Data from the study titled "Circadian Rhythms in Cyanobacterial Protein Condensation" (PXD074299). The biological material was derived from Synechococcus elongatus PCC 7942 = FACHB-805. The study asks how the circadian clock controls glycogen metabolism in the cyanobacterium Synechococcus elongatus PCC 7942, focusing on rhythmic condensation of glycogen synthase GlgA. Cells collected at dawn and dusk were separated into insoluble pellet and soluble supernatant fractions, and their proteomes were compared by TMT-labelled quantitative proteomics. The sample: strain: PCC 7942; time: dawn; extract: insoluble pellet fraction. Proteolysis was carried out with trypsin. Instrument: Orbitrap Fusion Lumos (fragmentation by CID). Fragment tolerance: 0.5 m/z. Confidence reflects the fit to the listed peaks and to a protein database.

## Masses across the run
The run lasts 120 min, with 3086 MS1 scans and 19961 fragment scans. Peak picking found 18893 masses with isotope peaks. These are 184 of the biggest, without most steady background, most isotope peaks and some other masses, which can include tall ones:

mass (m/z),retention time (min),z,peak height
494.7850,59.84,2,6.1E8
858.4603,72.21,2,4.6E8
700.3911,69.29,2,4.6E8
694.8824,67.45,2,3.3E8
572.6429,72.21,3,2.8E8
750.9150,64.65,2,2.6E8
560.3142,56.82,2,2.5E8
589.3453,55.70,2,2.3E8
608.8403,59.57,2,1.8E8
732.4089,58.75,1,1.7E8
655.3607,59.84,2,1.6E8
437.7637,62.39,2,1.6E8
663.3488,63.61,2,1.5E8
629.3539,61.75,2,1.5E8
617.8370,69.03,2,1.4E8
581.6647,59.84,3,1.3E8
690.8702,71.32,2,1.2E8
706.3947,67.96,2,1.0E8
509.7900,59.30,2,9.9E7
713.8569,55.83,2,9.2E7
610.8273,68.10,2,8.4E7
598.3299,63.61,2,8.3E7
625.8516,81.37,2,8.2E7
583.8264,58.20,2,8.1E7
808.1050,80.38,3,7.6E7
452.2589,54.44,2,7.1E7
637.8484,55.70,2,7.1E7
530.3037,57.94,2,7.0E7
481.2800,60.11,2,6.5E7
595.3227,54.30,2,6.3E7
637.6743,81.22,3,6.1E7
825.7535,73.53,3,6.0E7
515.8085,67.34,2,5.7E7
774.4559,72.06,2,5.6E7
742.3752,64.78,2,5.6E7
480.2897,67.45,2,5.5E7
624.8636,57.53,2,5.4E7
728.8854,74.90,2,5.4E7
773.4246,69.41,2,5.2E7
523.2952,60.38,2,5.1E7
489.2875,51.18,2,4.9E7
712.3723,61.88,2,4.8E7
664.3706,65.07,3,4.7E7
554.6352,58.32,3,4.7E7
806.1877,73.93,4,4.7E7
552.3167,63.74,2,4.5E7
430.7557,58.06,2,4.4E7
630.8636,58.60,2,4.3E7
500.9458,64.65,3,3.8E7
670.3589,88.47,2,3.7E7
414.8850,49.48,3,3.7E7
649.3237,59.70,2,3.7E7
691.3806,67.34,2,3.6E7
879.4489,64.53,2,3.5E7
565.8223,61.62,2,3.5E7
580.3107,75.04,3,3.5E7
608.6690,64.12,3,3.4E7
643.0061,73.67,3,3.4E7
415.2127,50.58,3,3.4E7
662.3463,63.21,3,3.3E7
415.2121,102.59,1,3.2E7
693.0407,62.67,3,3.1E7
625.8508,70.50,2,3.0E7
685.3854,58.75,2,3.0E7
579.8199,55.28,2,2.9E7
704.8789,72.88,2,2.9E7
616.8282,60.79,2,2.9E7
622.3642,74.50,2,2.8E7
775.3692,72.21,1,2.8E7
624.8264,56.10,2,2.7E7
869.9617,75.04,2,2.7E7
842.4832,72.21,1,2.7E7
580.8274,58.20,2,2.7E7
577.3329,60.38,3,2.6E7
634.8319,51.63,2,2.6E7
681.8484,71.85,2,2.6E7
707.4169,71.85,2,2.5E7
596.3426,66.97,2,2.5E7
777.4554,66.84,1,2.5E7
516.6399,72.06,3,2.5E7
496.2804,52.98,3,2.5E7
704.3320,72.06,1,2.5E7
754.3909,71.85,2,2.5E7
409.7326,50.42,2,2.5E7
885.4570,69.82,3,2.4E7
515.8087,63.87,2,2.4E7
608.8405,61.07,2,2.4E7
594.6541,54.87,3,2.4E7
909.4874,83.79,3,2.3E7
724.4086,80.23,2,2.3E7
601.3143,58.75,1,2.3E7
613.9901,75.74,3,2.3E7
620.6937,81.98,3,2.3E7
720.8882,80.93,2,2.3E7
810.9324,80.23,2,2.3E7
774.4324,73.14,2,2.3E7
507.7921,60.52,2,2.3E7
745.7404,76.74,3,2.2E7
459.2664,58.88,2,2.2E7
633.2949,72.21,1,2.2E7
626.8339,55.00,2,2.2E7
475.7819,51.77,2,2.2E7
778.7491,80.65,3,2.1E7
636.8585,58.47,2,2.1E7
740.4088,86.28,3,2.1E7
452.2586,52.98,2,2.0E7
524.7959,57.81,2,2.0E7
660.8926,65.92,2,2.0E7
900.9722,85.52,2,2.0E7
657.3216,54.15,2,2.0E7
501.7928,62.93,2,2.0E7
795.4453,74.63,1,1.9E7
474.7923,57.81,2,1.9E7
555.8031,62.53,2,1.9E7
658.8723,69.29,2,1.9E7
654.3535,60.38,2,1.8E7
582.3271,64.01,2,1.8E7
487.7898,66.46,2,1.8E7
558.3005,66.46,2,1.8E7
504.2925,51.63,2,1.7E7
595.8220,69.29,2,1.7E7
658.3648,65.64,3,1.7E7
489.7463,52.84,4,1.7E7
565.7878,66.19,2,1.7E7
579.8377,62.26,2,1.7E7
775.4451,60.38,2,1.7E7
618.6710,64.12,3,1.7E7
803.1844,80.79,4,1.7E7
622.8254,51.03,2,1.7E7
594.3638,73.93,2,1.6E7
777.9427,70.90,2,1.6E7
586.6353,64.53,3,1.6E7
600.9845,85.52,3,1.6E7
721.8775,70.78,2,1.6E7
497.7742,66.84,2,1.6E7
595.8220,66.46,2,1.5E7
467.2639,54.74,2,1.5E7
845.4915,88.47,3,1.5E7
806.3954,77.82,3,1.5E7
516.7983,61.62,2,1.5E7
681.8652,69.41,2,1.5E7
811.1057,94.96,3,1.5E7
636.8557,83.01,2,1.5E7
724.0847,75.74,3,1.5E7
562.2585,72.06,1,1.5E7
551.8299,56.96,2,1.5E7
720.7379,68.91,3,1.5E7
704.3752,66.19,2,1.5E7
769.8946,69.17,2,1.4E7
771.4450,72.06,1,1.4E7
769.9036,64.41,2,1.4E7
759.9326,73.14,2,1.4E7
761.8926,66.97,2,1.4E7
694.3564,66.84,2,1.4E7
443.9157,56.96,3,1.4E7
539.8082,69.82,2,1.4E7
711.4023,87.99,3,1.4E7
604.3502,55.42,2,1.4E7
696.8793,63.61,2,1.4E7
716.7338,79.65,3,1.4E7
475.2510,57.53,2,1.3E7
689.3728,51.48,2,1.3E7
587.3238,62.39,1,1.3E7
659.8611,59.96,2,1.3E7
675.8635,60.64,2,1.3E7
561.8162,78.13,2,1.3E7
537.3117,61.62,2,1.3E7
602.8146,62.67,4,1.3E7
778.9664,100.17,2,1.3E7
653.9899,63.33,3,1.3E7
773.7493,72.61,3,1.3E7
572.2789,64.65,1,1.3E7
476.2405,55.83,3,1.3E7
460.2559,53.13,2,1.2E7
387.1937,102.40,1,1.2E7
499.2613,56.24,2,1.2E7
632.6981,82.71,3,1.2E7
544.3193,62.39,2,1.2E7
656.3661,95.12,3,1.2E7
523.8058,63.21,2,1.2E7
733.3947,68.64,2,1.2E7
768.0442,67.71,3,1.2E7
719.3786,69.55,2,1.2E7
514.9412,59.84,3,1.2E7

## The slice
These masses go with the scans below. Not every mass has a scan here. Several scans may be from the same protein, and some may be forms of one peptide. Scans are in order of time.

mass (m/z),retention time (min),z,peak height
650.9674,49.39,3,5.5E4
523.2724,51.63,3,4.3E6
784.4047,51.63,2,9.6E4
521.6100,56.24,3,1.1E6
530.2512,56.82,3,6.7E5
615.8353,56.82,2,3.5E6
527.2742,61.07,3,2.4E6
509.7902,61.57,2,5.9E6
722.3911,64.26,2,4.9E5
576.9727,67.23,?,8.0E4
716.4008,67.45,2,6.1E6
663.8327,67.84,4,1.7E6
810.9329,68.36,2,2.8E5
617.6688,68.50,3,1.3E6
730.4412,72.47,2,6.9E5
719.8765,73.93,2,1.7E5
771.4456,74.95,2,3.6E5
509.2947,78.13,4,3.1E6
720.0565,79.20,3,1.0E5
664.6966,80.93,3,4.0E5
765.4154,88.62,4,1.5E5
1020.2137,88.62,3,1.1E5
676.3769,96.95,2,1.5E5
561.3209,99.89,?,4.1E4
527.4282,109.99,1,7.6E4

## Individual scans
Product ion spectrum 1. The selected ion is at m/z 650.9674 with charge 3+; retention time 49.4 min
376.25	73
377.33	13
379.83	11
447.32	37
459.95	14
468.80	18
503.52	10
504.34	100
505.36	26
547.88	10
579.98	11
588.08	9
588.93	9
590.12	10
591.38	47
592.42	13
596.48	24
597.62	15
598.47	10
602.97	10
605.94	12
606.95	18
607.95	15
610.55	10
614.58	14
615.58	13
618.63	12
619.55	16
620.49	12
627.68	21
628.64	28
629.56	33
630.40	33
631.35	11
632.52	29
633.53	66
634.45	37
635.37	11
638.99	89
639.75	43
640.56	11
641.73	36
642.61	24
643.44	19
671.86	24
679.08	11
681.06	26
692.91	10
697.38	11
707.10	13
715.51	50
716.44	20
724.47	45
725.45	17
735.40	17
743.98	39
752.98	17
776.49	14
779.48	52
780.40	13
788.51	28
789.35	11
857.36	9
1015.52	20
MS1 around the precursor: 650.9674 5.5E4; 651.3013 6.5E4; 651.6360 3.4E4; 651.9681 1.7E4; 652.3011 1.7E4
Labelled peaks:
* 376.25 = y1 +K[+229.1629]
* 447.32 = y2 +A
* 504.34 = y3 +G
* 591.38 = y4 +S
* 776.49 = y6 +QG
* 547.88 = y9^2 +GTC[+57.0215]
* 697.38 = b6
* 857.36 = b7 +C[+57.0215]
* 1015.52 = b9 +GT
* 681.06 = b12^2 +C[+57.0215]QG
* 724.47 = b13^2 +S
* 752.98 = b14^2 +G
* 788.51 = b15^2 +A
* 743.98 = b14-H2O^2
* 779.48 = b15-H2O^2
* 377.33 = y1 13C
* 505.36 = y3 13C
* 592.42 = y4 13C
Candidate: VTHEETC[+57.0215]GTC[+57.0215]QGSGAK[+229.1629]
P(correct): 99%
Protein: Chaperone protein DnaJ (dnaJ, Q5N0G1)

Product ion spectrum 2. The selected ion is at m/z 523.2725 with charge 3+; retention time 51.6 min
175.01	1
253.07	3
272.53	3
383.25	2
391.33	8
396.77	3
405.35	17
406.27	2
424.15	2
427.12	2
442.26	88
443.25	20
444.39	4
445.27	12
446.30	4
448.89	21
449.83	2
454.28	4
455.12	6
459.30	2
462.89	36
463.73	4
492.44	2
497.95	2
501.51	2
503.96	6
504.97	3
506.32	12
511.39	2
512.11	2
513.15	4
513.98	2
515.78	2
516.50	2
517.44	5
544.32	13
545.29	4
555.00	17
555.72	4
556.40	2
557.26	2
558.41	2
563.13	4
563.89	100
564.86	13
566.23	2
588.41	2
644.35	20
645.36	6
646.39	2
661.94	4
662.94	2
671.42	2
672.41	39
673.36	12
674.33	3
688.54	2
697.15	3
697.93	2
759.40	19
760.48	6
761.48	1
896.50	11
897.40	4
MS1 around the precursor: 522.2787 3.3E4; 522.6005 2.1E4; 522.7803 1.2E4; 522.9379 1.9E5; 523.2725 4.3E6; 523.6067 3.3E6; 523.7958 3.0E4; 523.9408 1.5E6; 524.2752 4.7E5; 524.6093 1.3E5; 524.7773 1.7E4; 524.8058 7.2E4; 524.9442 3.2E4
Labelled peaks:
* 442.26 = y4
* 557.26 = y5 +D
* 644.35 = y6 +S
* 759.40 = y7 +D
* 896.50 = y8 +H
* 448.89 = y8^2
* 445.27 = b2 +[+229.1629]-SQ
* 544.32 = b3 +V
* 672.41 = b4 +Q
* 405.35 = b5^2 +H
* 462.89 = b6^2 +D
* 506.32 = b7^2 +S
* 563.89 = b8^2 +D
* 661.94 = b10^2 +PV
* 555.00 = b8-H2O^2
* 443.25 = y4 13C
* 446.30 = b2 13C
* 545.29 = b3 13C
* 645.36 = y6 13C
* 673.36 = b4 13C
* 760.48 = y7 13C
* 897.40 = y8 13C
Candidate: [+229.1629]-SQVQHDSDPVAR
P(correct): 99%
Protein: Aminopeptidase N (Synpcc7942_1136, Q31P53)

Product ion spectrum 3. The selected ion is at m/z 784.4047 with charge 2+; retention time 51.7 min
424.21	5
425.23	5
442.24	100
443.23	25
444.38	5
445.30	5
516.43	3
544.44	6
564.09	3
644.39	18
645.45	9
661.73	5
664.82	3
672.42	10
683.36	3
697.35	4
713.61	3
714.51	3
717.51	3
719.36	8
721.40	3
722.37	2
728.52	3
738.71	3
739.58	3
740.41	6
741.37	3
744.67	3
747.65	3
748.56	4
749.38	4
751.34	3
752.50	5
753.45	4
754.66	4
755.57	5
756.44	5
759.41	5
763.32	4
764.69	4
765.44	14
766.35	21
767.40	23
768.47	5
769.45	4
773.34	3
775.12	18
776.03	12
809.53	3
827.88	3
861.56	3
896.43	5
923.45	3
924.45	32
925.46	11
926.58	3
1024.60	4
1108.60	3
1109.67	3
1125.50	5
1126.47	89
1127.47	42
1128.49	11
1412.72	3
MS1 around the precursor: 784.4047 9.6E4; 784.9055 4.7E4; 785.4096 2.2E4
Same neutral mass as scan 2, in a different charge state and at about the same time. Recurring here: that scan's b2, b3, b4, y4, y6, y7 and y8.
Labelled peaks:
* 442.24 = y4
* 644.39 = y6 +SD
* 759.41 = y7 +D
* 896.43 = y8 +H
* 1024.60 = y9 +Q
* 445.30 = b2 +[+229.1629]-SQ
* 544.44 = b3 +V
* 672.42 = b4 +Q
* 809.53 = b5 +H
* 924.45 = b6 +D
* 1126.47 = b8 +SD
* 424.21 = y4-H2O
* 1108.60 = b8-H2O
* 516.43 = a3
* 775.12 = prec-H2O^2
* 443.23 = y4 13C
* 645.45 = y6 13C
* 925.46 = b6 13C
* 1127.47 = b8 13C
Candidate: [+229.1629]-SQVQHDSDPVAR
P(correct): 99%
Protein: Aminopeptidase N (Synpcc7942_1136, Q31P53)

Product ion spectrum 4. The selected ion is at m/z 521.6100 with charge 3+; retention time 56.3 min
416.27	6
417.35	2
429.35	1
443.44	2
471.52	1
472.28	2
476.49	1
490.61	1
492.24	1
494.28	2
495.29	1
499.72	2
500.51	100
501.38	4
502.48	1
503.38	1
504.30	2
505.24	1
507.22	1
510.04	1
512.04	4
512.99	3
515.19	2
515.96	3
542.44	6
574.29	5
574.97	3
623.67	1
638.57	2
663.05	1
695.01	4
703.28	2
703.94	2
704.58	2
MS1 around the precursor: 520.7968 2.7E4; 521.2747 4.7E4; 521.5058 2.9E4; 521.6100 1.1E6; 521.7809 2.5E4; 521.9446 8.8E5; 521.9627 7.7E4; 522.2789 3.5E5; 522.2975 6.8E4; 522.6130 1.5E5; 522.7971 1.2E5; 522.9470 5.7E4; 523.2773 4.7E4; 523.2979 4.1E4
Labelled peaks:
* 416.27 = y3 +QLR
* 574.29 = b7^2
* 695.01 = b9^2 +QL
* 417.35 = y3 13C
Candidate: [+229.1629]-QLREEM[+15.9949]DQLR
P(correct): 90%
Protein: Aminopeptidase N (Synpcc7942_1136, Q31P53)

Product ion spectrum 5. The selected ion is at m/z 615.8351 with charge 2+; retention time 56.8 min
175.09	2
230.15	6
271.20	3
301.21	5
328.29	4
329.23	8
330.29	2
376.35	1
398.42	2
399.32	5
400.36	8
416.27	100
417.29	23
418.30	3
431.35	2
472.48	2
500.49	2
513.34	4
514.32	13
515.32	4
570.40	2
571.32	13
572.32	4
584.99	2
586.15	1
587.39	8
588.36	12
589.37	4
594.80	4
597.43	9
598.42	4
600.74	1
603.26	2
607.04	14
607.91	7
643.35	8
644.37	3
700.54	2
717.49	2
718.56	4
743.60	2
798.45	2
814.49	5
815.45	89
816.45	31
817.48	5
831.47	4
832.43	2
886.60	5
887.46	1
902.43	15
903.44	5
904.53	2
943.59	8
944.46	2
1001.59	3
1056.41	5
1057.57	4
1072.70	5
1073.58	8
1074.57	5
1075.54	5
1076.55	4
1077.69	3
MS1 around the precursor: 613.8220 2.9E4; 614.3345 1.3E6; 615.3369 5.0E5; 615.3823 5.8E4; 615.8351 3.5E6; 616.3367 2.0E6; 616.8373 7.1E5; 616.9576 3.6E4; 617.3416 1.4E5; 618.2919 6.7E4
Labelled peaks:
* 175.09 = y1 +R
* 416.27 = y4 +AGL
* 588.36 = y6 +GD
* 717.49 = y7 +E
* 831.47 = y8 +N
* 902.43 = y9 +A
* 329.23 = b1 +[+229.1629]-V
* 400.36 = b2 +A
* 514.32 = b3 +N
* 643.35 = b4 +E
* 815.45 = b6 +GD
* 886.60 = b7 +A
* 943.59 = b8 +G
* 1056.41 = b9 +L
* 271.20 = y2-NH3
* 328.29 = y3-NH3
* 399.32 = y4-NH3
* 513.34 = y5-H2O
* 571.32 = y6-NH3
* 301.21 = a1
* 607.04 = prec-H2O^2
* 417.29 = y4 13C
* 515.32 = b3 13C
* 572.32 = y6-NH3 13C
* 589.37 = y6 13C
* 644.37 = b4 13C
* 816.45 = b6 13C
* 832.43 = y8 13C
* 887.46 = b7 13C
* 903.44 = y9 13C
* 944.46 = b8 13C
* 1057.57 = b9 13C
Candidate: [+229.1629]-VANEGDAGLR
P(correct): 99%
Protein: Chaperone protein DnaJ (dnaJ, Q5N0G1)

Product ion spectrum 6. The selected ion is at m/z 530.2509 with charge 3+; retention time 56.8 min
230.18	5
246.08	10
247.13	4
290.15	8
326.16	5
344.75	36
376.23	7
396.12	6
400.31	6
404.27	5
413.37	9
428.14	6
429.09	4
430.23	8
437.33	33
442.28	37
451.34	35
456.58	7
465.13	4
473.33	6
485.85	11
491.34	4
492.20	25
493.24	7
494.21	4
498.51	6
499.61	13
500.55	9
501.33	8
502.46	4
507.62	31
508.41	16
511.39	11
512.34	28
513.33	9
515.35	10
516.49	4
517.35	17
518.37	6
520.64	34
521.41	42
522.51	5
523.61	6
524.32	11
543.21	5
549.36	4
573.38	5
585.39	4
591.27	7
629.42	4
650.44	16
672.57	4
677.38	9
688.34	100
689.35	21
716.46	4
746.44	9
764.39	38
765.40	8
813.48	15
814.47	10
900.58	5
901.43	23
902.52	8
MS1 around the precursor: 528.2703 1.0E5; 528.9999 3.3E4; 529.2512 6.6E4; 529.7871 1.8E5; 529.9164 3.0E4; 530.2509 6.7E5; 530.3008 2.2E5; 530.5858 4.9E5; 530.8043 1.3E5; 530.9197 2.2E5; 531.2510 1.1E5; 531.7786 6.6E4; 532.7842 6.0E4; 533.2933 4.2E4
Labelled peaks:
* 290.15 = y2 +RD
* 492.20 = y4 +SD
* 591.27 = y5 +V
* 688.34 = y6 +P
* 344.75 = y6^2
* 413.37 = y7^2 +H
* 491.34 = b2 +[+229.1629]-C[+57.0215]T
* 677.38 = b3 +W
* 764.39 = b4 +S
* 901.43 = b5 +H
* 451.34 = b5^2
* 499.61 = b6^2 +P
* 549.36 = b7^2 +V
* 650.44 = b9^2 +SD
* 473.33 = b2-H2O
* 746.44 = b4-H2O
* 442.28 = b5-H2O^2
* 524.32 = prec-H2O^3
* 493.24 = y4 13C
* 689.35 = y6 13C
* 765.40 = b4 13C
* 902.52 = b5 13C
Candidate: [+229.1629]-C[+57.0215]TWSHPVSDRD
P(correct): 99%
Protein: Uncharacterized protein (Synpcc7942_1348, Q31NJ1)

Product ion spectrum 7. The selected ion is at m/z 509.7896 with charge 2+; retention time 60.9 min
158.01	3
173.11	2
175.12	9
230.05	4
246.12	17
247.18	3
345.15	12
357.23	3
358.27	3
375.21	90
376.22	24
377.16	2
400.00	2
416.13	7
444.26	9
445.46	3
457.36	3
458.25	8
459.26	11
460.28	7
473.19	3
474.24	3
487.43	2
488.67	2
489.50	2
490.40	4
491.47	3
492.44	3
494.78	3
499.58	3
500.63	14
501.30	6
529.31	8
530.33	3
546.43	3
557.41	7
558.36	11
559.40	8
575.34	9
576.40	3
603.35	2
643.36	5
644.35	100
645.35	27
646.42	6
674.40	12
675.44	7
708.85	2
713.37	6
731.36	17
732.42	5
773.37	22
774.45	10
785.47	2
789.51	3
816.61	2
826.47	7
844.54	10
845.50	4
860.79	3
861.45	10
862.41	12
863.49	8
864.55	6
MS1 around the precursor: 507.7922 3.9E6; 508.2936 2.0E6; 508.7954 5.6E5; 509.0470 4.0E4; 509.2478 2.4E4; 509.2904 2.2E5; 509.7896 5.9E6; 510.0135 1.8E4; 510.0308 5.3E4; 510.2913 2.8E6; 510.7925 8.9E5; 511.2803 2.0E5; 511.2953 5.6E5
Labelled peaks:
* 175.12 = y1 +R
* 375.21 = y3 +SI
* 246.12 = y4^2 +D
* 603.35 = y5 +I
* 674.40 = y6 +A
* 345.15 = b1 +[+229.1629]-D
* 529.31 = b3 +AI
* 644.35 = b4 +D
* 731.36 = b5 +S
* 844.54 = b6 +I
* 357.23 = y3-H2O
* 358.27 = y3-NH3
* 473.19 = y4-NH3
* 713.37 = b5-H2O
* 826.47 = b6-H2O
* 500.63 = prec-H2O^2
* 376.22 = y3 13C
* 530.33 = b3 13C
* 645.35 = b4 13C
* 675.44 = y6 13C
* 732.42 = b5 13C
* 845.50 = b6 13C
Candidate: [+229.1629]-DAIDSIR
P(correct): 99%
Protein: Ribosome-recycling factor (frr, Q31QY0)

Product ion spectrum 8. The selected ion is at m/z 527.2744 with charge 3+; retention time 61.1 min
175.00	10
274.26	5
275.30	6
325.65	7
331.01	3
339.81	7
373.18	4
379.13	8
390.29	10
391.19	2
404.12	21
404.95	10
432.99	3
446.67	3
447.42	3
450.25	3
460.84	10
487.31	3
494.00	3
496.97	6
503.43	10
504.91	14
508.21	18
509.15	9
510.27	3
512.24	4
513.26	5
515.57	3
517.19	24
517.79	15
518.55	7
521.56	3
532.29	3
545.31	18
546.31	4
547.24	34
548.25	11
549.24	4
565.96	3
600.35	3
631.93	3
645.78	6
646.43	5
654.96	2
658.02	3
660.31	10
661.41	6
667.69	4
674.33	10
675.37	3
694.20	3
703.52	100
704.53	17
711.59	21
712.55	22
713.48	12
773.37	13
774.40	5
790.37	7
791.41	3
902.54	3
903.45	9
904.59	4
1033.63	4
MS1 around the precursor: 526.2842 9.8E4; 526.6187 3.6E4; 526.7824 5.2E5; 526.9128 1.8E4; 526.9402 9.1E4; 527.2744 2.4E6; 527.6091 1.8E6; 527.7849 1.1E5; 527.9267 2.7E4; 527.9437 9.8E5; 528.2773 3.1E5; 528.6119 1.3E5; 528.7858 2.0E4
Labelled peaks:
* 175.00 = y1 +R
* 450.25 = y3 +C[+57.0215]D
* 547.24 = y4 +P
* 660.31 = y5 +L
* 773.37 = y6 +I
* 404.12 = b4^2
* 460.84 = b5^2 +I
* 1033.63 = b6 +L
* 517.19 = b6^2
* 565.96 = b7^2 +P
* 645.78 = b8^2 +C[+57.0215]
* 703.52 = b9^2 +D
* 532.29 = b2-NH3
* 790.37 = b4-NH3
* 903.45 = b5-NH3
* 508.21 = b6-H2O^2 or y8-NH3^2
* 548.25 = y4 13C
* 774.40 = y6 13C
* 791.41 = b4-NH3 13C
* 904.59 = b5-NH3 13C
Candidate: [+229.1629]-YREEILPC[+57.0215]DR
P(correct): 99%
Protein: RING-type E3 ubiquitin transferase (Synpcc7942_1526, Q31N13)

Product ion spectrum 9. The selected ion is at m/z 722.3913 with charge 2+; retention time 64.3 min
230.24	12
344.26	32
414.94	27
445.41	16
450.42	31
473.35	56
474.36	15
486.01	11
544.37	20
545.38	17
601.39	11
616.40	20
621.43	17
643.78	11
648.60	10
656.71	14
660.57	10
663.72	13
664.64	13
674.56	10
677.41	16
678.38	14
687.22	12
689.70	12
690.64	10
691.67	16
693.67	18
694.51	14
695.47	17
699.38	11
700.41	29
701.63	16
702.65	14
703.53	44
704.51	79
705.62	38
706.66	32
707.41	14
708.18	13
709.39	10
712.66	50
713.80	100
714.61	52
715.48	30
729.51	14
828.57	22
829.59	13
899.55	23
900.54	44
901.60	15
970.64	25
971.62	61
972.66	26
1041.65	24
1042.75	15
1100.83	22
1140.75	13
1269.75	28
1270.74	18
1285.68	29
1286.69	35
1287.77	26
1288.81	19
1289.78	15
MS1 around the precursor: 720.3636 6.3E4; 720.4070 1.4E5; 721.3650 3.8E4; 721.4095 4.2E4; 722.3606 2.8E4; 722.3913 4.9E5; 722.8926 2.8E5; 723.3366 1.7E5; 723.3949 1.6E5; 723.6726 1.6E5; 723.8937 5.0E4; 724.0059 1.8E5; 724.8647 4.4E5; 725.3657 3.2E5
Labelled peaks:
* 474.36 = y4
* 545.38 = y5 +A
* 616.40 = y6 +A
* 729.51 = y7 +I
* 900.54 = y9 +GN
* 971.62 = y10 +A
* 344.26 = b1 +[+229.1629]-N
* 473.35 = b2 +E
* 544.37 = b3 +A
* 601.39 = b4 +G
* 828.57 = b6 +NI
* 899.55 = b7 +A
* 970.64 = b8 +A
* 1041.65 = b9 +A
* 1140.75 = b10 +V
* 1269.75 = b11 +E
* 445.41 = a2
* 713.80 = prec-H2O^2
* 829.59 = b6 13C
* 901.60 = y9 13C
* 972.66 = y10 13C
* 1042.75 = b9 13C
* 1270.74 = b11 13C
Candidate: [+229.1629]-NEAGNIAAAVER
P(correct): 99%
Protein: Probable glycosyltransferase (SEE0026, Q8KPR8)

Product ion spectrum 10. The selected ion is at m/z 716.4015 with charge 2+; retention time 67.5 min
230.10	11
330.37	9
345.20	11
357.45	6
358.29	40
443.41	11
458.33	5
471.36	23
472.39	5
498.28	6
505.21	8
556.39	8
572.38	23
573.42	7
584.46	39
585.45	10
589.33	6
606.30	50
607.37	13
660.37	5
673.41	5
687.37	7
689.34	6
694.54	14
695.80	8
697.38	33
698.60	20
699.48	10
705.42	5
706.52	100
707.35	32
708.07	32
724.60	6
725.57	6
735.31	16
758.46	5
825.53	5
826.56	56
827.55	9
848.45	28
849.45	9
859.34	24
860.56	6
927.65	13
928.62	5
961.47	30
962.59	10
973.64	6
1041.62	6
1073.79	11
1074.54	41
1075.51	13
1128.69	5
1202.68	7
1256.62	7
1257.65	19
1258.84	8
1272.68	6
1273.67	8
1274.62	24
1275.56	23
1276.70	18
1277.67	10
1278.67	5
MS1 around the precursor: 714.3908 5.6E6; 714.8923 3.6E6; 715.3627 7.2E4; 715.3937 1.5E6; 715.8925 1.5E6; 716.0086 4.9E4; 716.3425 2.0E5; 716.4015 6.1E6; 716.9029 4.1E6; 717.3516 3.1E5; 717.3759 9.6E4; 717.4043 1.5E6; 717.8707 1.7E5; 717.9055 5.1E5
Labelled peaks:
* 505.21 = y5
* 606.30 = y6 +T
* 735.31 = y7 +E
* 848.45 = y8 +L
* 961.47 = y9 +L
* 1074.54 = y10 +L
* 358.29 = b1 +[+229.1629]-Q
* 471.36 = b2 +L
* 584.46 = b3 +L
* 697.38 = b4 +L
* 826.56 = b5 +E
* 927.65 = b6 +T
* 1041.62 = b8 +GG
* 1128.69 = b9 +S
* 1257.65 = b10 +E
* 589.33 = y6-NH3
* 330.37 = a1
* 443.41 = a2
* 556.39 = a3
* 472.39 = b2 13C
* 585.45 = b3 13C
* 607.37 = y6 13C
* 827.55 = b5 13C
* 849.45 = y8 13C
* 928.62 = b6 13C
* 962.59 = y9 13C
* 1075.51 = y10 13C
* 1258.84 = b10 13C
Candidate: [+229.1629]-QLLLETGGSER
P(correct): 99%
Protein: Uncharacterized protein SED0024 (SED0024, Q79PG5)

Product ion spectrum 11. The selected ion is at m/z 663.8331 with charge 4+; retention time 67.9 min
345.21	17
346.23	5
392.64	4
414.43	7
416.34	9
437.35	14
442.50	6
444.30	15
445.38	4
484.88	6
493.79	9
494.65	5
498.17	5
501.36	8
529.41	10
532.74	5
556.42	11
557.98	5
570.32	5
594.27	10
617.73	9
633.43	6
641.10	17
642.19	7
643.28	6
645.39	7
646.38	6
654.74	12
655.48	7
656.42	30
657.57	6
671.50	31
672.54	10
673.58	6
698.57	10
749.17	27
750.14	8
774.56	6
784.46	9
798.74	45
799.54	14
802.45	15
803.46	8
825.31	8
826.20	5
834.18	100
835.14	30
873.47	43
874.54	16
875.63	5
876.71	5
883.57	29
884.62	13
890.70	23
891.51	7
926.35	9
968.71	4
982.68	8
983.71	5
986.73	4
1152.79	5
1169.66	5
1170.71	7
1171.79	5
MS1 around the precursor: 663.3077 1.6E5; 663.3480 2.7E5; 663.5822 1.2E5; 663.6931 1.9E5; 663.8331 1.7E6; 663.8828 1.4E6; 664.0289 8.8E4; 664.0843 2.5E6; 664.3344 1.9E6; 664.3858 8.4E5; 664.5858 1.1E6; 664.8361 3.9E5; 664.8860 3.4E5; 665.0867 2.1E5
Labelled peaks:
* 498.17 = y3 +HWR
* 641.10 = y10^2
* 698.57 = y11^2 +D
* 749.17 = y12^2 +T
* 798.74 = y13^2 +V
* 834.18 = y14^2 +A
* 556.42 = y14^3
* 890.70 = y15^2 +I
* 594.27 = y15^3
* 926.35 = y16^2 +A
* 617.73 = y16^3
* 414.43 = b2 +[+229.1629]-AI
* 501.36 = b3 +S
* 802.45 = b6 +N[+0.9840]GE
* 873.47 = b7 +A
* 437.35 = b7^2
* 986.73 = b8 +I
* 529.41 = b9^2 +A
* 883.57 = y6-H2O
* 656.42 = b5-NH3
* 493.79 = b8^2 or y12-H2O^3
* 657.57 = b5-NH3 13C
* 803.46 = b6 13C
* 874.54 = b7 13C
* 884.62 = y6-H2O 13C
Candidate: [+229.1629]-AISN[+0.9840]GEAIAVTDHGGQQQFHWR
P(correct): 90%
Protein: Aminopeptidase N (Synpcc7942_1136, Q31P53)

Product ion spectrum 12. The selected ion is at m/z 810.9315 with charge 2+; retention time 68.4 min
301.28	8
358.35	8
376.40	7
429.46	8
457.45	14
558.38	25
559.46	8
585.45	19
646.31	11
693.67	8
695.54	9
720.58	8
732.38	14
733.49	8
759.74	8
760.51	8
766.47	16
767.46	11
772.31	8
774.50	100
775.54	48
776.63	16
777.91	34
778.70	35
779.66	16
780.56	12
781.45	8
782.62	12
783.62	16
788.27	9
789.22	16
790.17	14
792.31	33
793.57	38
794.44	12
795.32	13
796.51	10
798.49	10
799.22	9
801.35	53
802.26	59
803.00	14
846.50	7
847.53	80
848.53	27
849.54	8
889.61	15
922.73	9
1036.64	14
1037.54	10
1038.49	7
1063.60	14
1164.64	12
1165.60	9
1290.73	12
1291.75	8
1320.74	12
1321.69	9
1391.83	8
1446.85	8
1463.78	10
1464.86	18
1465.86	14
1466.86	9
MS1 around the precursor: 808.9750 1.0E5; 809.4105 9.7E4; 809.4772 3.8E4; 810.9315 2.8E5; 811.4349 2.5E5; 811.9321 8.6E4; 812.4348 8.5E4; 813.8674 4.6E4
Labelled peaks:
* 558.38 = y5
* 774.50 = y7 +SE
* 889.61 = y8 +N[+0.9840]
* 1036.64 = y9 +F
* 1164.64 = y10 +Q
* 1320.74 = y12 +GV
* 301.28 = b1 +[+229.1629]-A
* 358.35 = b2 +G
* 457.45 = b3 +V
* 585.45 = b4 +Q
* 732.38 = b5 +F
* 847.53 = b6 +N[+0.9840]
* 1063.60 = b8 +SE
* 1290.73 = b10 +NL
* 1446.85 = b12 +GV
* 429.46 = a3
* 802.26 = prec-H2O^2
* 559.46 = y5 13C
* 733.49 = b5 13C
* 775.54 = y7 13C
* 848.53 = b6 13C
* 1037.54 = y9 13C
* 1165.60 = y10 13C
* 1291.75 = b10 13C
* 1321.69 = y12 13C
Candidate: [+229.1629]-AGVQFN[+0.9840]SENLGVR
P(correct): 98%
Protein: Arginine biosynthesis bifunctional protein ArgJ (argJ, Q5MZY1)

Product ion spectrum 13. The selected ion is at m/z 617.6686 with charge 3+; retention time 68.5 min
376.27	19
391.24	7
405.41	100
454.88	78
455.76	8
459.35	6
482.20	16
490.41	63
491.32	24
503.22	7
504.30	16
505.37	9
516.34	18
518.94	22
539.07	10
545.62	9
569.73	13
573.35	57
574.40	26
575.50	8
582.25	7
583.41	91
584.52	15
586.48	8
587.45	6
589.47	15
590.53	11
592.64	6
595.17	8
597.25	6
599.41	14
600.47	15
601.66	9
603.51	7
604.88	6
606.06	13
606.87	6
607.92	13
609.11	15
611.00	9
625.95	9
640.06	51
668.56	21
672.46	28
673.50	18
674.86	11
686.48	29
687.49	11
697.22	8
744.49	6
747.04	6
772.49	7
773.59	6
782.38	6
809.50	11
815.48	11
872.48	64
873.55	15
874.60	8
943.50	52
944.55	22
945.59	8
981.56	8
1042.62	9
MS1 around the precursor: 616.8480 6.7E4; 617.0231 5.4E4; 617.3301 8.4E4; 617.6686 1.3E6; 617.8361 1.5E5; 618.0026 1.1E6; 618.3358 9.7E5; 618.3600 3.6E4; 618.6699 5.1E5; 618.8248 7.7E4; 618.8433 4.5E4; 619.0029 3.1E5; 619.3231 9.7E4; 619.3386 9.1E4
Labelled peaks:
* 459.35 = y4
* 516.34 = y5 +G
* 573.35 = y6 +G
* 686.48 = y7 +I
* 815.48 = y8 +E
* 872.48 = y9 +G
* 943.50 = y10 +A
* 1042.62 = y11 +V
* 747.04 = y15^2
* 672.46 = b4
* 809.50 = b5 +H
* 405.41 = b5^2
* 454.88 = b6^2 +V
* 490.41 = b7^2 +A
* 518.94 = b8^2 +G
* 583.41 = b9^2 +E
* 640.06 = b10^2 +I
* 668.56 = b11^2 +G
* 697.22 = b12^2 +G
* 782.38 = b14^2 +GN
* 574.40 = y6 13C
* 687.49 = y7 13C
* 873.55 = y9 13C
* 944.55 = y10 13C
Candidate: [+229.1629]-EIAEHVAGEIGGGNLR
P(correct): 99%
Protein: RING-type E3 ubiquitin transferase (Synpcc7942_1526, Q31N13)

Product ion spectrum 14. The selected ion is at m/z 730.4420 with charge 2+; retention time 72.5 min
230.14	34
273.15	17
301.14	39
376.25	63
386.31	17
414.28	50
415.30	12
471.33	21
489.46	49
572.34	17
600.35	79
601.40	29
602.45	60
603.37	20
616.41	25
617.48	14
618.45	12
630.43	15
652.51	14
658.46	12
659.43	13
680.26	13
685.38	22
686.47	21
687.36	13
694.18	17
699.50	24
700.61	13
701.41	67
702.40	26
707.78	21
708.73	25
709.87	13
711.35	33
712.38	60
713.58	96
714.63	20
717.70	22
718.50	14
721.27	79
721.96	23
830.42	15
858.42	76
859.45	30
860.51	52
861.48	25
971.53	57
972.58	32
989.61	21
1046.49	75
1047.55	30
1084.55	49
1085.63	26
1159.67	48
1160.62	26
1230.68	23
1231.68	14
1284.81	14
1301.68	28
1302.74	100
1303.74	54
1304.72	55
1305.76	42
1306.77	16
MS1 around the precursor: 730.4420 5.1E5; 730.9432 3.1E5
Labelled peaks:
* 376.25 = y1 +K[+229.1629]
* 489.46 = y2 +L
* 602.45 = y3 +L
* 860.51 = y5 +EE
* 989.61 = y6 +E
* 1046.49 = y7 +G
* 1159.67 = y8 +L
* 301.14 = b1 +[+229.1629]-A
* 414.28 = b2 +L
* 471.33 = b3 +G
* 600.35 = b4 +E
* 858.42 = b6 +EE
* 971.53 = b7 +L
* 1084.55 = b8 +L
* 711.35 = b5-H2O
* 273.15 = a1
* 386.31 = a2
* 572.34 = a4
* 830.42 = a6
* 721.27 = prec-H2O^2
* 415.30 = b2 13C
* 601.40 = b4 13C
* 603.37 = y3 13C
* 859.45 = b6 13C
* 861.48 = y5 13C
* 972.58 = b7 13C
* 1047.55 = y7 13C
* 1085.63 = b8 13C
* 1160.62 = y8 13C
Candidate: [+229.1629]-ALGEEELLK[+229.1629]
P(correct): 99%
Protein: Chromosome partition protein Smc (smc, Q5N0D2)

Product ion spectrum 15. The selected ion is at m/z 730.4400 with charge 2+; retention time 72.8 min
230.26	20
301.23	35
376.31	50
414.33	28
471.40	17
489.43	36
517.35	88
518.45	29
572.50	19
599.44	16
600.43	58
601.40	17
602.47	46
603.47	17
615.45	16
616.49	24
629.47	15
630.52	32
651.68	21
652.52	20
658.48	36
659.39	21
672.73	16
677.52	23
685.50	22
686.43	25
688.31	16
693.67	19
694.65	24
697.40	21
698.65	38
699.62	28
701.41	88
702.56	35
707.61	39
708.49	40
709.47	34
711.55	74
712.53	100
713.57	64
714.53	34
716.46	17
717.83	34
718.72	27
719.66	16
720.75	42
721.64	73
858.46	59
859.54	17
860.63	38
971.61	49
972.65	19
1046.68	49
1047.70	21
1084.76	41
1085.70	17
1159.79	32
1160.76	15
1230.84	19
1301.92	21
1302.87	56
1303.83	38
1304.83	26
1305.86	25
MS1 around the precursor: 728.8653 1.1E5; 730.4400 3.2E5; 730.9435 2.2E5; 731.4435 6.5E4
Same precursor as scan 14 and at about the same time. Shared peaks include that scan's b7, b8, y1, y2, y3, y5, y7 and y8.
Labelled peaks:
* 376.31 = y1 +K[+229.1629]
* 489.43 = y2 +L
* 602.47 = y3 +L
* 860.63 = y5 +EE
* 1046.68 = y7 +GE
* 1159.79 = y8 +L
* 301.23 = b1 +[+229.1629]-A
* 414.33 = b2 +L
* 471.40 = b3 +G
* 600.43 = b4 +E
* 858.46 = b6 +EE
* 971.61 = b7 +L
* 1084.76 = b8 +L
* 721.64 = prec-H2O^2
* 601.40 = b4 13C
* 603.47 = y3 13C
* 859.54 = b6 13C
* 1047.70 = y7 13C
* 1085.70 = b8 13C
* 1160.76 = y8 13C
Candidate: [+229.1629]-ALGEEELLK[+229.1629]
P(correct): 99%
Protein: Chromosome partition protein Smc (smc, Q5N0D2)

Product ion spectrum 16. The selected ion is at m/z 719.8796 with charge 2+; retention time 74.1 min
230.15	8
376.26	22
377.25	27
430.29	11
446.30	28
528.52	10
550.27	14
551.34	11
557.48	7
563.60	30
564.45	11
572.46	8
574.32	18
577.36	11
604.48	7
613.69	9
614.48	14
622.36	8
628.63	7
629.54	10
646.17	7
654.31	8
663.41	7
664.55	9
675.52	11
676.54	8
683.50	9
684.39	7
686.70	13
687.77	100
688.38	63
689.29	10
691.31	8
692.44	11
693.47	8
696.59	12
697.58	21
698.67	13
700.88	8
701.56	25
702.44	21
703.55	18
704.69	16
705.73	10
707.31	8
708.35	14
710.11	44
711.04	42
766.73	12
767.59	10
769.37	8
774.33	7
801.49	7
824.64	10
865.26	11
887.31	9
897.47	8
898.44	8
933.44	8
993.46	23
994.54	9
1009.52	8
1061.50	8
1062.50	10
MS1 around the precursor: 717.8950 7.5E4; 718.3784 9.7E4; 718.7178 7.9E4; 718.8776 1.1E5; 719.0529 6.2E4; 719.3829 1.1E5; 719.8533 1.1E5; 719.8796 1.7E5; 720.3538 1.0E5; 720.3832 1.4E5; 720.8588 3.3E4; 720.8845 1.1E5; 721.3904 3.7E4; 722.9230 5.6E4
Labelled peaks:
* 446.30 = y4
* 1009.52 = y9
* 430.29 = b2 +[+229.1629]-AE
* 577.36 = b3 +F
* 993.46 = b7
* 994.54 = b7 13C
Candidate: [+229.1629]-AEFFGPDAISR
P(correct): 90%
Protein: Cob(I)yrinic acid a,c-diamide adenosyltransferase (Synpcc7942_1386, Q31NF3)

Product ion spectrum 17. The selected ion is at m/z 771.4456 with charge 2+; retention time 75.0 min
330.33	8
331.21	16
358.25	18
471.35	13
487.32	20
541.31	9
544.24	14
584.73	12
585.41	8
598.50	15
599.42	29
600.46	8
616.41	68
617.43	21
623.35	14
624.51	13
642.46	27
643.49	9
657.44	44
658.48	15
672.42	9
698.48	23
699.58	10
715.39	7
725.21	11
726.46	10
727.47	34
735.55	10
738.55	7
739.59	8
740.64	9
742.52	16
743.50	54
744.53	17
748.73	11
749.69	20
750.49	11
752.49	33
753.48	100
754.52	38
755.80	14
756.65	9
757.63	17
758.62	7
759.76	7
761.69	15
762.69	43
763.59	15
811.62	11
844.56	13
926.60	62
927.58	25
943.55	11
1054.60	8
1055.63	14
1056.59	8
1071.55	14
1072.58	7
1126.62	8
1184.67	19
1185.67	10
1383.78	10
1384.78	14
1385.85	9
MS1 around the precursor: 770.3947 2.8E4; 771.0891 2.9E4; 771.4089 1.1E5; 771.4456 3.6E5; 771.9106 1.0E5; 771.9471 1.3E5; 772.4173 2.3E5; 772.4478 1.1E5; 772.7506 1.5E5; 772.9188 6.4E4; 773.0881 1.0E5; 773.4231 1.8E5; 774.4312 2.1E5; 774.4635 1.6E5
Labelled peaks:
* 487.32 = y4
* 616.41 = y5 +E
* 844.56 = y7 +LD
* 943.55 = y8 +V
* 1071.55 = y9 +Q
* 1184.67 = y10 +I
* 358.25 = b1 +[+229.1629]-Q
* 471.35 = b2 +I
* 599.42 = b3 +Q
* 698.48 = b4 +V
* 811.62 = b5 +L
* 926.60 = b6 +D
* 1055.63 = b7 +E
* 1126.62 = b8 +A
* 1054.60 = y9-NH3
* 330.33 = a1
* 762.69 = prec-H2O^2
* 600.46 = b3 13C
* 617.43 = y5 13C
* 699.58 = b4 13C
* 927.58 = b6 13C
* 1056.59 = b7 13C
* 1072.58 = y9 13C
* 1185.67 = y10 13C
Candidate: [+229.1629]-QIQVLDEALQR
P(correct): 99%
Protein: Circadian input-output histidine kinase CikA (Synpcc7942_1816, Q31M73)

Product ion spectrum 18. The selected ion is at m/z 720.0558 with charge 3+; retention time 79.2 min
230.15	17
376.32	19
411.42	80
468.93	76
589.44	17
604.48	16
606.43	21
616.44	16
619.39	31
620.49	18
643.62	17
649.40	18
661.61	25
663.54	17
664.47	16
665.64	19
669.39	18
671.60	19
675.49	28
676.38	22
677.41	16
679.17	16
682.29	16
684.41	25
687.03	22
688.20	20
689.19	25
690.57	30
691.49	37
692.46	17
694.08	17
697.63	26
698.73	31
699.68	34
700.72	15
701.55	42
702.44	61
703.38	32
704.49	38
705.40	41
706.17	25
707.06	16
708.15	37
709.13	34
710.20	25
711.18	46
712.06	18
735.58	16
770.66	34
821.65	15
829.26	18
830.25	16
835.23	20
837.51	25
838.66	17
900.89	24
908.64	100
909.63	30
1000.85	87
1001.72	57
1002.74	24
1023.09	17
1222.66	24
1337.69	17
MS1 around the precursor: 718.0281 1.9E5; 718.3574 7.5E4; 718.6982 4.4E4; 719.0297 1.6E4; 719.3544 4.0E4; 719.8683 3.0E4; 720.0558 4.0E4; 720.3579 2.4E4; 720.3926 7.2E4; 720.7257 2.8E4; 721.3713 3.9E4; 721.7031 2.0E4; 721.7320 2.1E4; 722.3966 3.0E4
Labelled peaks:
* 376.32 = y1 +K[+229.1629]
* 821.65 = y5
* 411.42 = y5^2
* 468.93 = y6^2 +D
* 661.61 = y10^2
* 770.66 = y12^2 +AF
* 835.23 = y13^2 +E
* 606.43 = y14^3 +F
* 619.39 = b3 +[+229.1629]-IFE
* 690.57 = b4 +A
* 837.51 = b5 +F
* 1222.66 = b9
* 1337.69 = b10 +D
* 669.39 = b10^2
* 616.44 = y3-NH3
* 908.64 = b6 or y14^2
* 838.66 = b5 13C
Candidate: [+229.1629]-IFEAFAQADDSTTRK[+229.1629]
P(correct): 99%
Protein: Circadian input-output histidine kinase CikA (Synpcc7942_1816, Q31M73)

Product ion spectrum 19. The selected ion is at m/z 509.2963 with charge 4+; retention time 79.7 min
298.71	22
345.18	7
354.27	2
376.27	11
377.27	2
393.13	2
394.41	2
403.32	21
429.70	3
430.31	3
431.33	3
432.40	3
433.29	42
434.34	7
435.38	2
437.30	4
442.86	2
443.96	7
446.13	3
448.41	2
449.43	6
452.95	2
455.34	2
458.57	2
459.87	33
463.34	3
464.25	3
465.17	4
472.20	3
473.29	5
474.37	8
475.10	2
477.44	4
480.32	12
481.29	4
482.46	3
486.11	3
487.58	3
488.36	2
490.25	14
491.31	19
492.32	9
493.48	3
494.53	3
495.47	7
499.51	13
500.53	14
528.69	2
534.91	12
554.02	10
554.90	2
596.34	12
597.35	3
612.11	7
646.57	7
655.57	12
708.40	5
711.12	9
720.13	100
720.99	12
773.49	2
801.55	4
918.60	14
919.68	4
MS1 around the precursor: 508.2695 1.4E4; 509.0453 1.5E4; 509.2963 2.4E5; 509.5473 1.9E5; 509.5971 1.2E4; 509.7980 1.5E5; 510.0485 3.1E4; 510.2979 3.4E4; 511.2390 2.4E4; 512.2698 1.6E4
Labelled peaks:
* 376.27 = y1 +K[+229.1629]
* 433.29 = y2 +G
* 596.34 = y3 +Y
* 298.71 = y3^2
* 655.57 = b10^2
* 720.13 = b11^2 +E
* 801.55 = b12^2 +Y
* 711.12 = b11-H2O^2
* 377.27 = y1 13C
* 434.34 = y2 13C
* 597.35 = y3 13C
Candidate: [+229.1629]-LGDILRPLN[+0.9840]SEYGK[+229.1629]
P(correct): 90%
Protein: Photosystem II reaction center protein H (psbH, Q31RR2)

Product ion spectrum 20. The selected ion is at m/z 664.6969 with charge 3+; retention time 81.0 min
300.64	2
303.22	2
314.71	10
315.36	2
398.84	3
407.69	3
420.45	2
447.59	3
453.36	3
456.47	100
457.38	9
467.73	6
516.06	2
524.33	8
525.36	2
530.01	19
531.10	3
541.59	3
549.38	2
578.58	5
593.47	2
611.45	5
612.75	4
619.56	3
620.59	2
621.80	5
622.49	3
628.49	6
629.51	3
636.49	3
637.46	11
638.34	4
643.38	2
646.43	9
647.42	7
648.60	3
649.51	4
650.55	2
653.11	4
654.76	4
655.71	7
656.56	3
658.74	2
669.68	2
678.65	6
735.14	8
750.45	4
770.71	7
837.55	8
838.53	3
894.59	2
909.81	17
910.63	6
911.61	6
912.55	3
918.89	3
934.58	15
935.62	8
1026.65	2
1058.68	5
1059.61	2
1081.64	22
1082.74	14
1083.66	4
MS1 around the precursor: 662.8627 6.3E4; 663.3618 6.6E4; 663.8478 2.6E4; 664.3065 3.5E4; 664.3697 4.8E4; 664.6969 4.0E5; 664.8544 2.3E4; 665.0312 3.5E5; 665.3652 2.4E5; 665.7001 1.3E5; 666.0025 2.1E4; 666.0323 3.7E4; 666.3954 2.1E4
Labelled peaks:
* 453.36 = y3 +YDR
* 524.33 = y4 +A
* 637.46 = y5 +L
* 750.45 = y6 +L
* 837.55 = y7 +S
* 934.58 = y8 +P
* 1081.64 = y9 +F
* 628.49 = b3 +[+229.1629]-RLE
* 314.71 = b3^2
* 911.61 = b6 +PAD
* 456.47 = b6^2
* 1058.68 = b7 +F
* 530.01 = b7^2
* 735.14 = b11^2
* 909.81 = b14^2 +AYD
* 611.45 = b3-NH3
* 894.59 = b6-NH3
* 525.36 = y4 13C
* 629.51 = b3 13C
* 638.34 = y5 13C
* 838.53 = y7 13C
* 912.55 = b6 13C
* 935.62 = y8 13C
* 1059.61 = b7 13C
* 1082.74 = y9 13C
Candidate: [+229.1629]-RLEPADFPSLLAYDR
P(correct): 99%
Protein: N-acetyltransferase domain-containing protein (Synpcc7942_2115, Q31LC4)

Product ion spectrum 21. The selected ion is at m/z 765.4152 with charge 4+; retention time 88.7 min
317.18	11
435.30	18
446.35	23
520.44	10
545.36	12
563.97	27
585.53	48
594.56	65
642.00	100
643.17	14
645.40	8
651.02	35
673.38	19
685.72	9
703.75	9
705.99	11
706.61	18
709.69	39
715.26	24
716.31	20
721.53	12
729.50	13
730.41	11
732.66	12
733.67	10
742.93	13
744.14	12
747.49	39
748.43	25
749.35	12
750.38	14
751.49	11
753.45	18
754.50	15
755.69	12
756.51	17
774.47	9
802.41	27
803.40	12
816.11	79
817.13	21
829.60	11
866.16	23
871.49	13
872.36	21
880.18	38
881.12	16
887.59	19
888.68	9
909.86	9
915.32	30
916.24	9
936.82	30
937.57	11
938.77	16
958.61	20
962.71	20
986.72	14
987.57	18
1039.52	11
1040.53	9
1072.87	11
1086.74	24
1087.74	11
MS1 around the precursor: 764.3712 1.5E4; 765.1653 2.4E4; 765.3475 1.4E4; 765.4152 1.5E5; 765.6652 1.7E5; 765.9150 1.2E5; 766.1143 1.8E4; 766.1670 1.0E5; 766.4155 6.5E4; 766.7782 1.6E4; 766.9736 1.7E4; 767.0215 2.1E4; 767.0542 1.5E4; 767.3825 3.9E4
Labelled peaks:
* 317.18 = y3 +AAR
* 446.35 = y4 +E
* 545.36 = y5 +V
* 802.41 = y7 +EQ
* 816.11 = y14^2
* 880.18 = y15^2 +Q
* 774.47 = b5
* 887.59 = b6 +I
* 958.61 = b7 +A
* 594.56 = b9^2 +QT
* 651.02 = b10^2 +L
* 1072.87 = b17^2
* 756.51 = b5-H2O
* 645.40 = a4
* 673.38 = y6 or b4
* 1086.74 = y19^2 or b8
* 803.40 = y7 13C
* 888.68 = b6 13C
Candidate: [+229.1629]-TLQTTIAQTLQPQYQQALEQVEAAR
P(correct): 99%
Protein: Chromosome partition protein Smc (smc, Q5N0D2)

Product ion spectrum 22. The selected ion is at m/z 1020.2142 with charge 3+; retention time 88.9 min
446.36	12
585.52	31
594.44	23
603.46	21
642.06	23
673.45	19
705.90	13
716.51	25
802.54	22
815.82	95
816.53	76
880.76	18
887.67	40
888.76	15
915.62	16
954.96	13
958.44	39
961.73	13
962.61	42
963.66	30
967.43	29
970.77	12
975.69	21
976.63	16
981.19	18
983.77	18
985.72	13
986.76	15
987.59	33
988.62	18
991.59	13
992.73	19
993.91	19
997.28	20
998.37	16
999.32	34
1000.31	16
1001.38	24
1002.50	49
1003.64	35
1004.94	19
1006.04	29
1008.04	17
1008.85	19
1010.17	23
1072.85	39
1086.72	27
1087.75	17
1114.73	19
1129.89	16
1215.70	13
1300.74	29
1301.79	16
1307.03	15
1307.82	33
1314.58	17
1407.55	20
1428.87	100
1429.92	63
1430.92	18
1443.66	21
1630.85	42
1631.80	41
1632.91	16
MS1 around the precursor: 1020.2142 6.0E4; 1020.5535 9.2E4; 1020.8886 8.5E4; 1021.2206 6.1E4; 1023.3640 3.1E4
Same neutral mass as scan 21, at another charge and at about the same time. Shared peaks include scan 21's b6, b7, b17^2, y4, y7 and y14^2.
Labelled peaks:
* 446.36 = y4
* 802.54 = y7 +EQV
* 915.62 = y8 +L
* 1114.73 = y10 +QA
* 1630.85 = y14
* 815.82 = y14^2
* 887.67 = b6
* 958.44 = b7 +A
* 1300.74 = b10 +QTL
* 1428.87 = b11 +Q
* 1072.85 = b17^2
* 1407.55 = b23^2
* 673.45 = y6 or b4
* 986.76 = y9 or y17^2
* 1086.72 = b8 or y19^2
* 888.76 = b6 13C
* 1301.79 = b10 13C
* 1429.92 = b11 13C
* 1631.80 = y14 13C
Candidate: [+229.1629]-TLQTTIAQTLQPQYQQALEQVEAAR
P(correct): 99%
Protein: Chromosome partition protein Smc (smc, Q5N0D2)

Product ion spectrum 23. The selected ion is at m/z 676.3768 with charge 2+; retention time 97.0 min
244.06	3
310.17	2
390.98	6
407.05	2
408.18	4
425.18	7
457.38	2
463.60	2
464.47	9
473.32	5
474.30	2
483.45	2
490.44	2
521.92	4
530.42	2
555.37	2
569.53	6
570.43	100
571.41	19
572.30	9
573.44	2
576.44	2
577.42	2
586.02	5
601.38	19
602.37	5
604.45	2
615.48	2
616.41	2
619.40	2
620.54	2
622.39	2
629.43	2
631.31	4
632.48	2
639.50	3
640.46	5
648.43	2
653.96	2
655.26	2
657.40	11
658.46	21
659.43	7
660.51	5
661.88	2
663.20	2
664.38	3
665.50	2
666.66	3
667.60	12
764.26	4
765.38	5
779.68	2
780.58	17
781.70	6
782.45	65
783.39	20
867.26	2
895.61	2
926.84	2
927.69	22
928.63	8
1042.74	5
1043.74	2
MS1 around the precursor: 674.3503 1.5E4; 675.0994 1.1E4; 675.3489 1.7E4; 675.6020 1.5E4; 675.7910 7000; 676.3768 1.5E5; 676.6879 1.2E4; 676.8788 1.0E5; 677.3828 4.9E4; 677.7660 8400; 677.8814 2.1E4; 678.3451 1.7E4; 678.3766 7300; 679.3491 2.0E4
Labelled peaks:
* 310.17 = y2 +QY
* 425.18 = y3 +D
* 572.30 = y4 +F
* 782.45 = y6 +PL
* 895.61 = y7 +L
* 457.38 = b2 +[+229.1629]-NL
* 570.43 = b3 +L
* 780.58 = b5 +PL
* 927.69 = b6 +F
* 1042.74 = b7 +D
* 408.18 = y3-NH3
* 765.38 = y6-NH3
* 639.50 = a4
* 571.41 = b3 13C
* 573.44 = y4 13C
* 781.70 = b5 13C
* 783.39 = y6 13C
* 928.63 = b6 13C
* 1043.74 = b7 13C
Candidate: [+229.1629]-NLLPLFDQY
P(correct): 99%
Protein: Aminopeptidase N (Synpcc7942_1136, Q31P53)

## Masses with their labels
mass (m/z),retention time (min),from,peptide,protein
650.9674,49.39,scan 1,VTHEETC[+57.0215]GTC[+57.0215]QGSGAK[+229.1629],dnaJ
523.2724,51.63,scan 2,[+229.1629]-SQVQHDSDPVAR,Aminopeptidase N (Q31P53)
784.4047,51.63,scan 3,[+229.1629]-SQVQHDSDPVAR,Aminopeptidase N (Q31P53)
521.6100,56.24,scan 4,[+229.1629]-QLREEM[+15.9949]DQLR,Aminopeptidase N (Q31P53)
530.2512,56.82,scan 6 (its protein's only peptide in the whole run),[+229.1629]-C[+57.0215]TWSHPVSDRD,Uncharacterized protein (Q31NJ1) (rests on one peptide)
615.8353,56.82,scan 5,[+229.1629]-VANEGDAGLR,dnaJ
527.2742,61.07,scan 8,[+229.1629]-YREEILPC[+57.0215]DR,RING-type E3 ubiquitin transferase (Q31N13)
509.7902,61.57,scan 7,[+229.1629]-DAIDSIR,frr
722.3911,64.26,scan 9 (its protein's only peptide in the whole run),[+229.1629]-NEAGNIAAAVER,Probable glycosyltransferase (Q8KPR8) (rests on one peptide)
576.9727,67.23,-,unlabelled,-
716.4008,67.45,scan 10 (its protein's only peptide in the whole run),[+229.1629]-QLLLETGGSER,Uncharacterized protein SED0024 (Q79PG5) (rests on one peptide)
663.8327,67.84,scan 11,[+229.1629]-AISN[+0.9840]GEAIAVTDHGGQQQFHWR,Aminopeptidase N (Q31P53)
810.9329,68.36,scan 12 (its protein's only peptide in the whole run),[+229.1629]-AGVQFN[+0.9840]SENLGVR,argJ (rests on one peptide)
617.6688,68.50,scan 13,[+229.1629]-EIAEHVAGEIGGGNLR,RING-type E3 ubiquitin transferase (Q31N13)
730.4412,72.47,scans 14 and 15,[+229.1629]-ALGEEELLK[+229.1629],smc
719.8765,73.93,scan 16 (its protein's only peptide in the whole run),[+229.1629]-AEFFGPDAISR,"Cob(I)yrinic acid a,c-diamide adenosyltransferase (Q31NF3) (rests on one peptide)"
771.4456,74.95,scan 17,[+229.1629]-QIQVLDEALQR,Circadian input-output histidine kinase CikA (Q31M73)
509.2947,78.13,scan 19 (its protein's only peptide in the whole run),[+229.1629]-LGDILRPLN[+0.9840]SEYGK[+229.1629],psbH (rests on one peptide)
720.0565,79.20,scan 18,[+229.1629]-IFEAFAQADDSTTRK[+229.1629],Circadian input-output histidine kinase CikA (Q31M73)
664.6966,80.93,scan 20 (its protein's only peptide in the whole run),[+229.1629]-RLEPADFPSLLAYDR,N-acetyltransferase domain-containing protein (Q31LC4) (rests on one peptide)
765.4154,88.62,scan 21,[+229.1629]-TLQTTIAQTLQPQYQQALEQVEAAR,smc
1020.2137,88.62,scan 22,[+229.1629]-TLQTTIAQTLQPQYQQALEQVEAAR,smc
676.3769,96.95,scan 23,[+229.1629]-NLLPLFDQY,Aminopeptidase N (Q31P53)
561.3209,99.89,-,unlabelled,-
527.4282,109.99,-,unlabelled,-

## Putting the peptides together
- Scans 1 and 5: 2 peptides of Chaperone protein DnaJ (dnaJ, Q5N0G1). These scans cover residues 142-157 and 236-245 of its 376 residues.
- Scans 2, 3, 4, 11 and 23: 4 peptides of Aminopeptidase N (Synpcc7942_1136, Q31P53). These scans cover residues 181-202, 448-456, 564-575 and 839-848 of its 865 residues.
- Scans 8 and 13: 2 peptides of RING-type E3 ubiquitin transferase (Synpcc7942_1526, Q31N13). These scans cover residues 44-59 and 186-195 of its 263 residues.
- Scans 14, 15, 21 and 22: 2 peptides of Chromosome partition protein Smc (smc, Q5N0D2). These scans cover residues 304-312 and 368-392 of its 1195 residues.
- Scans 17 and 18: 2 peptides of Circadian input-output histidine kinase CikA (Synpcc7942_1816, Q31M73). These scans cover residues 74-84 and 647-661 of its 977 residues.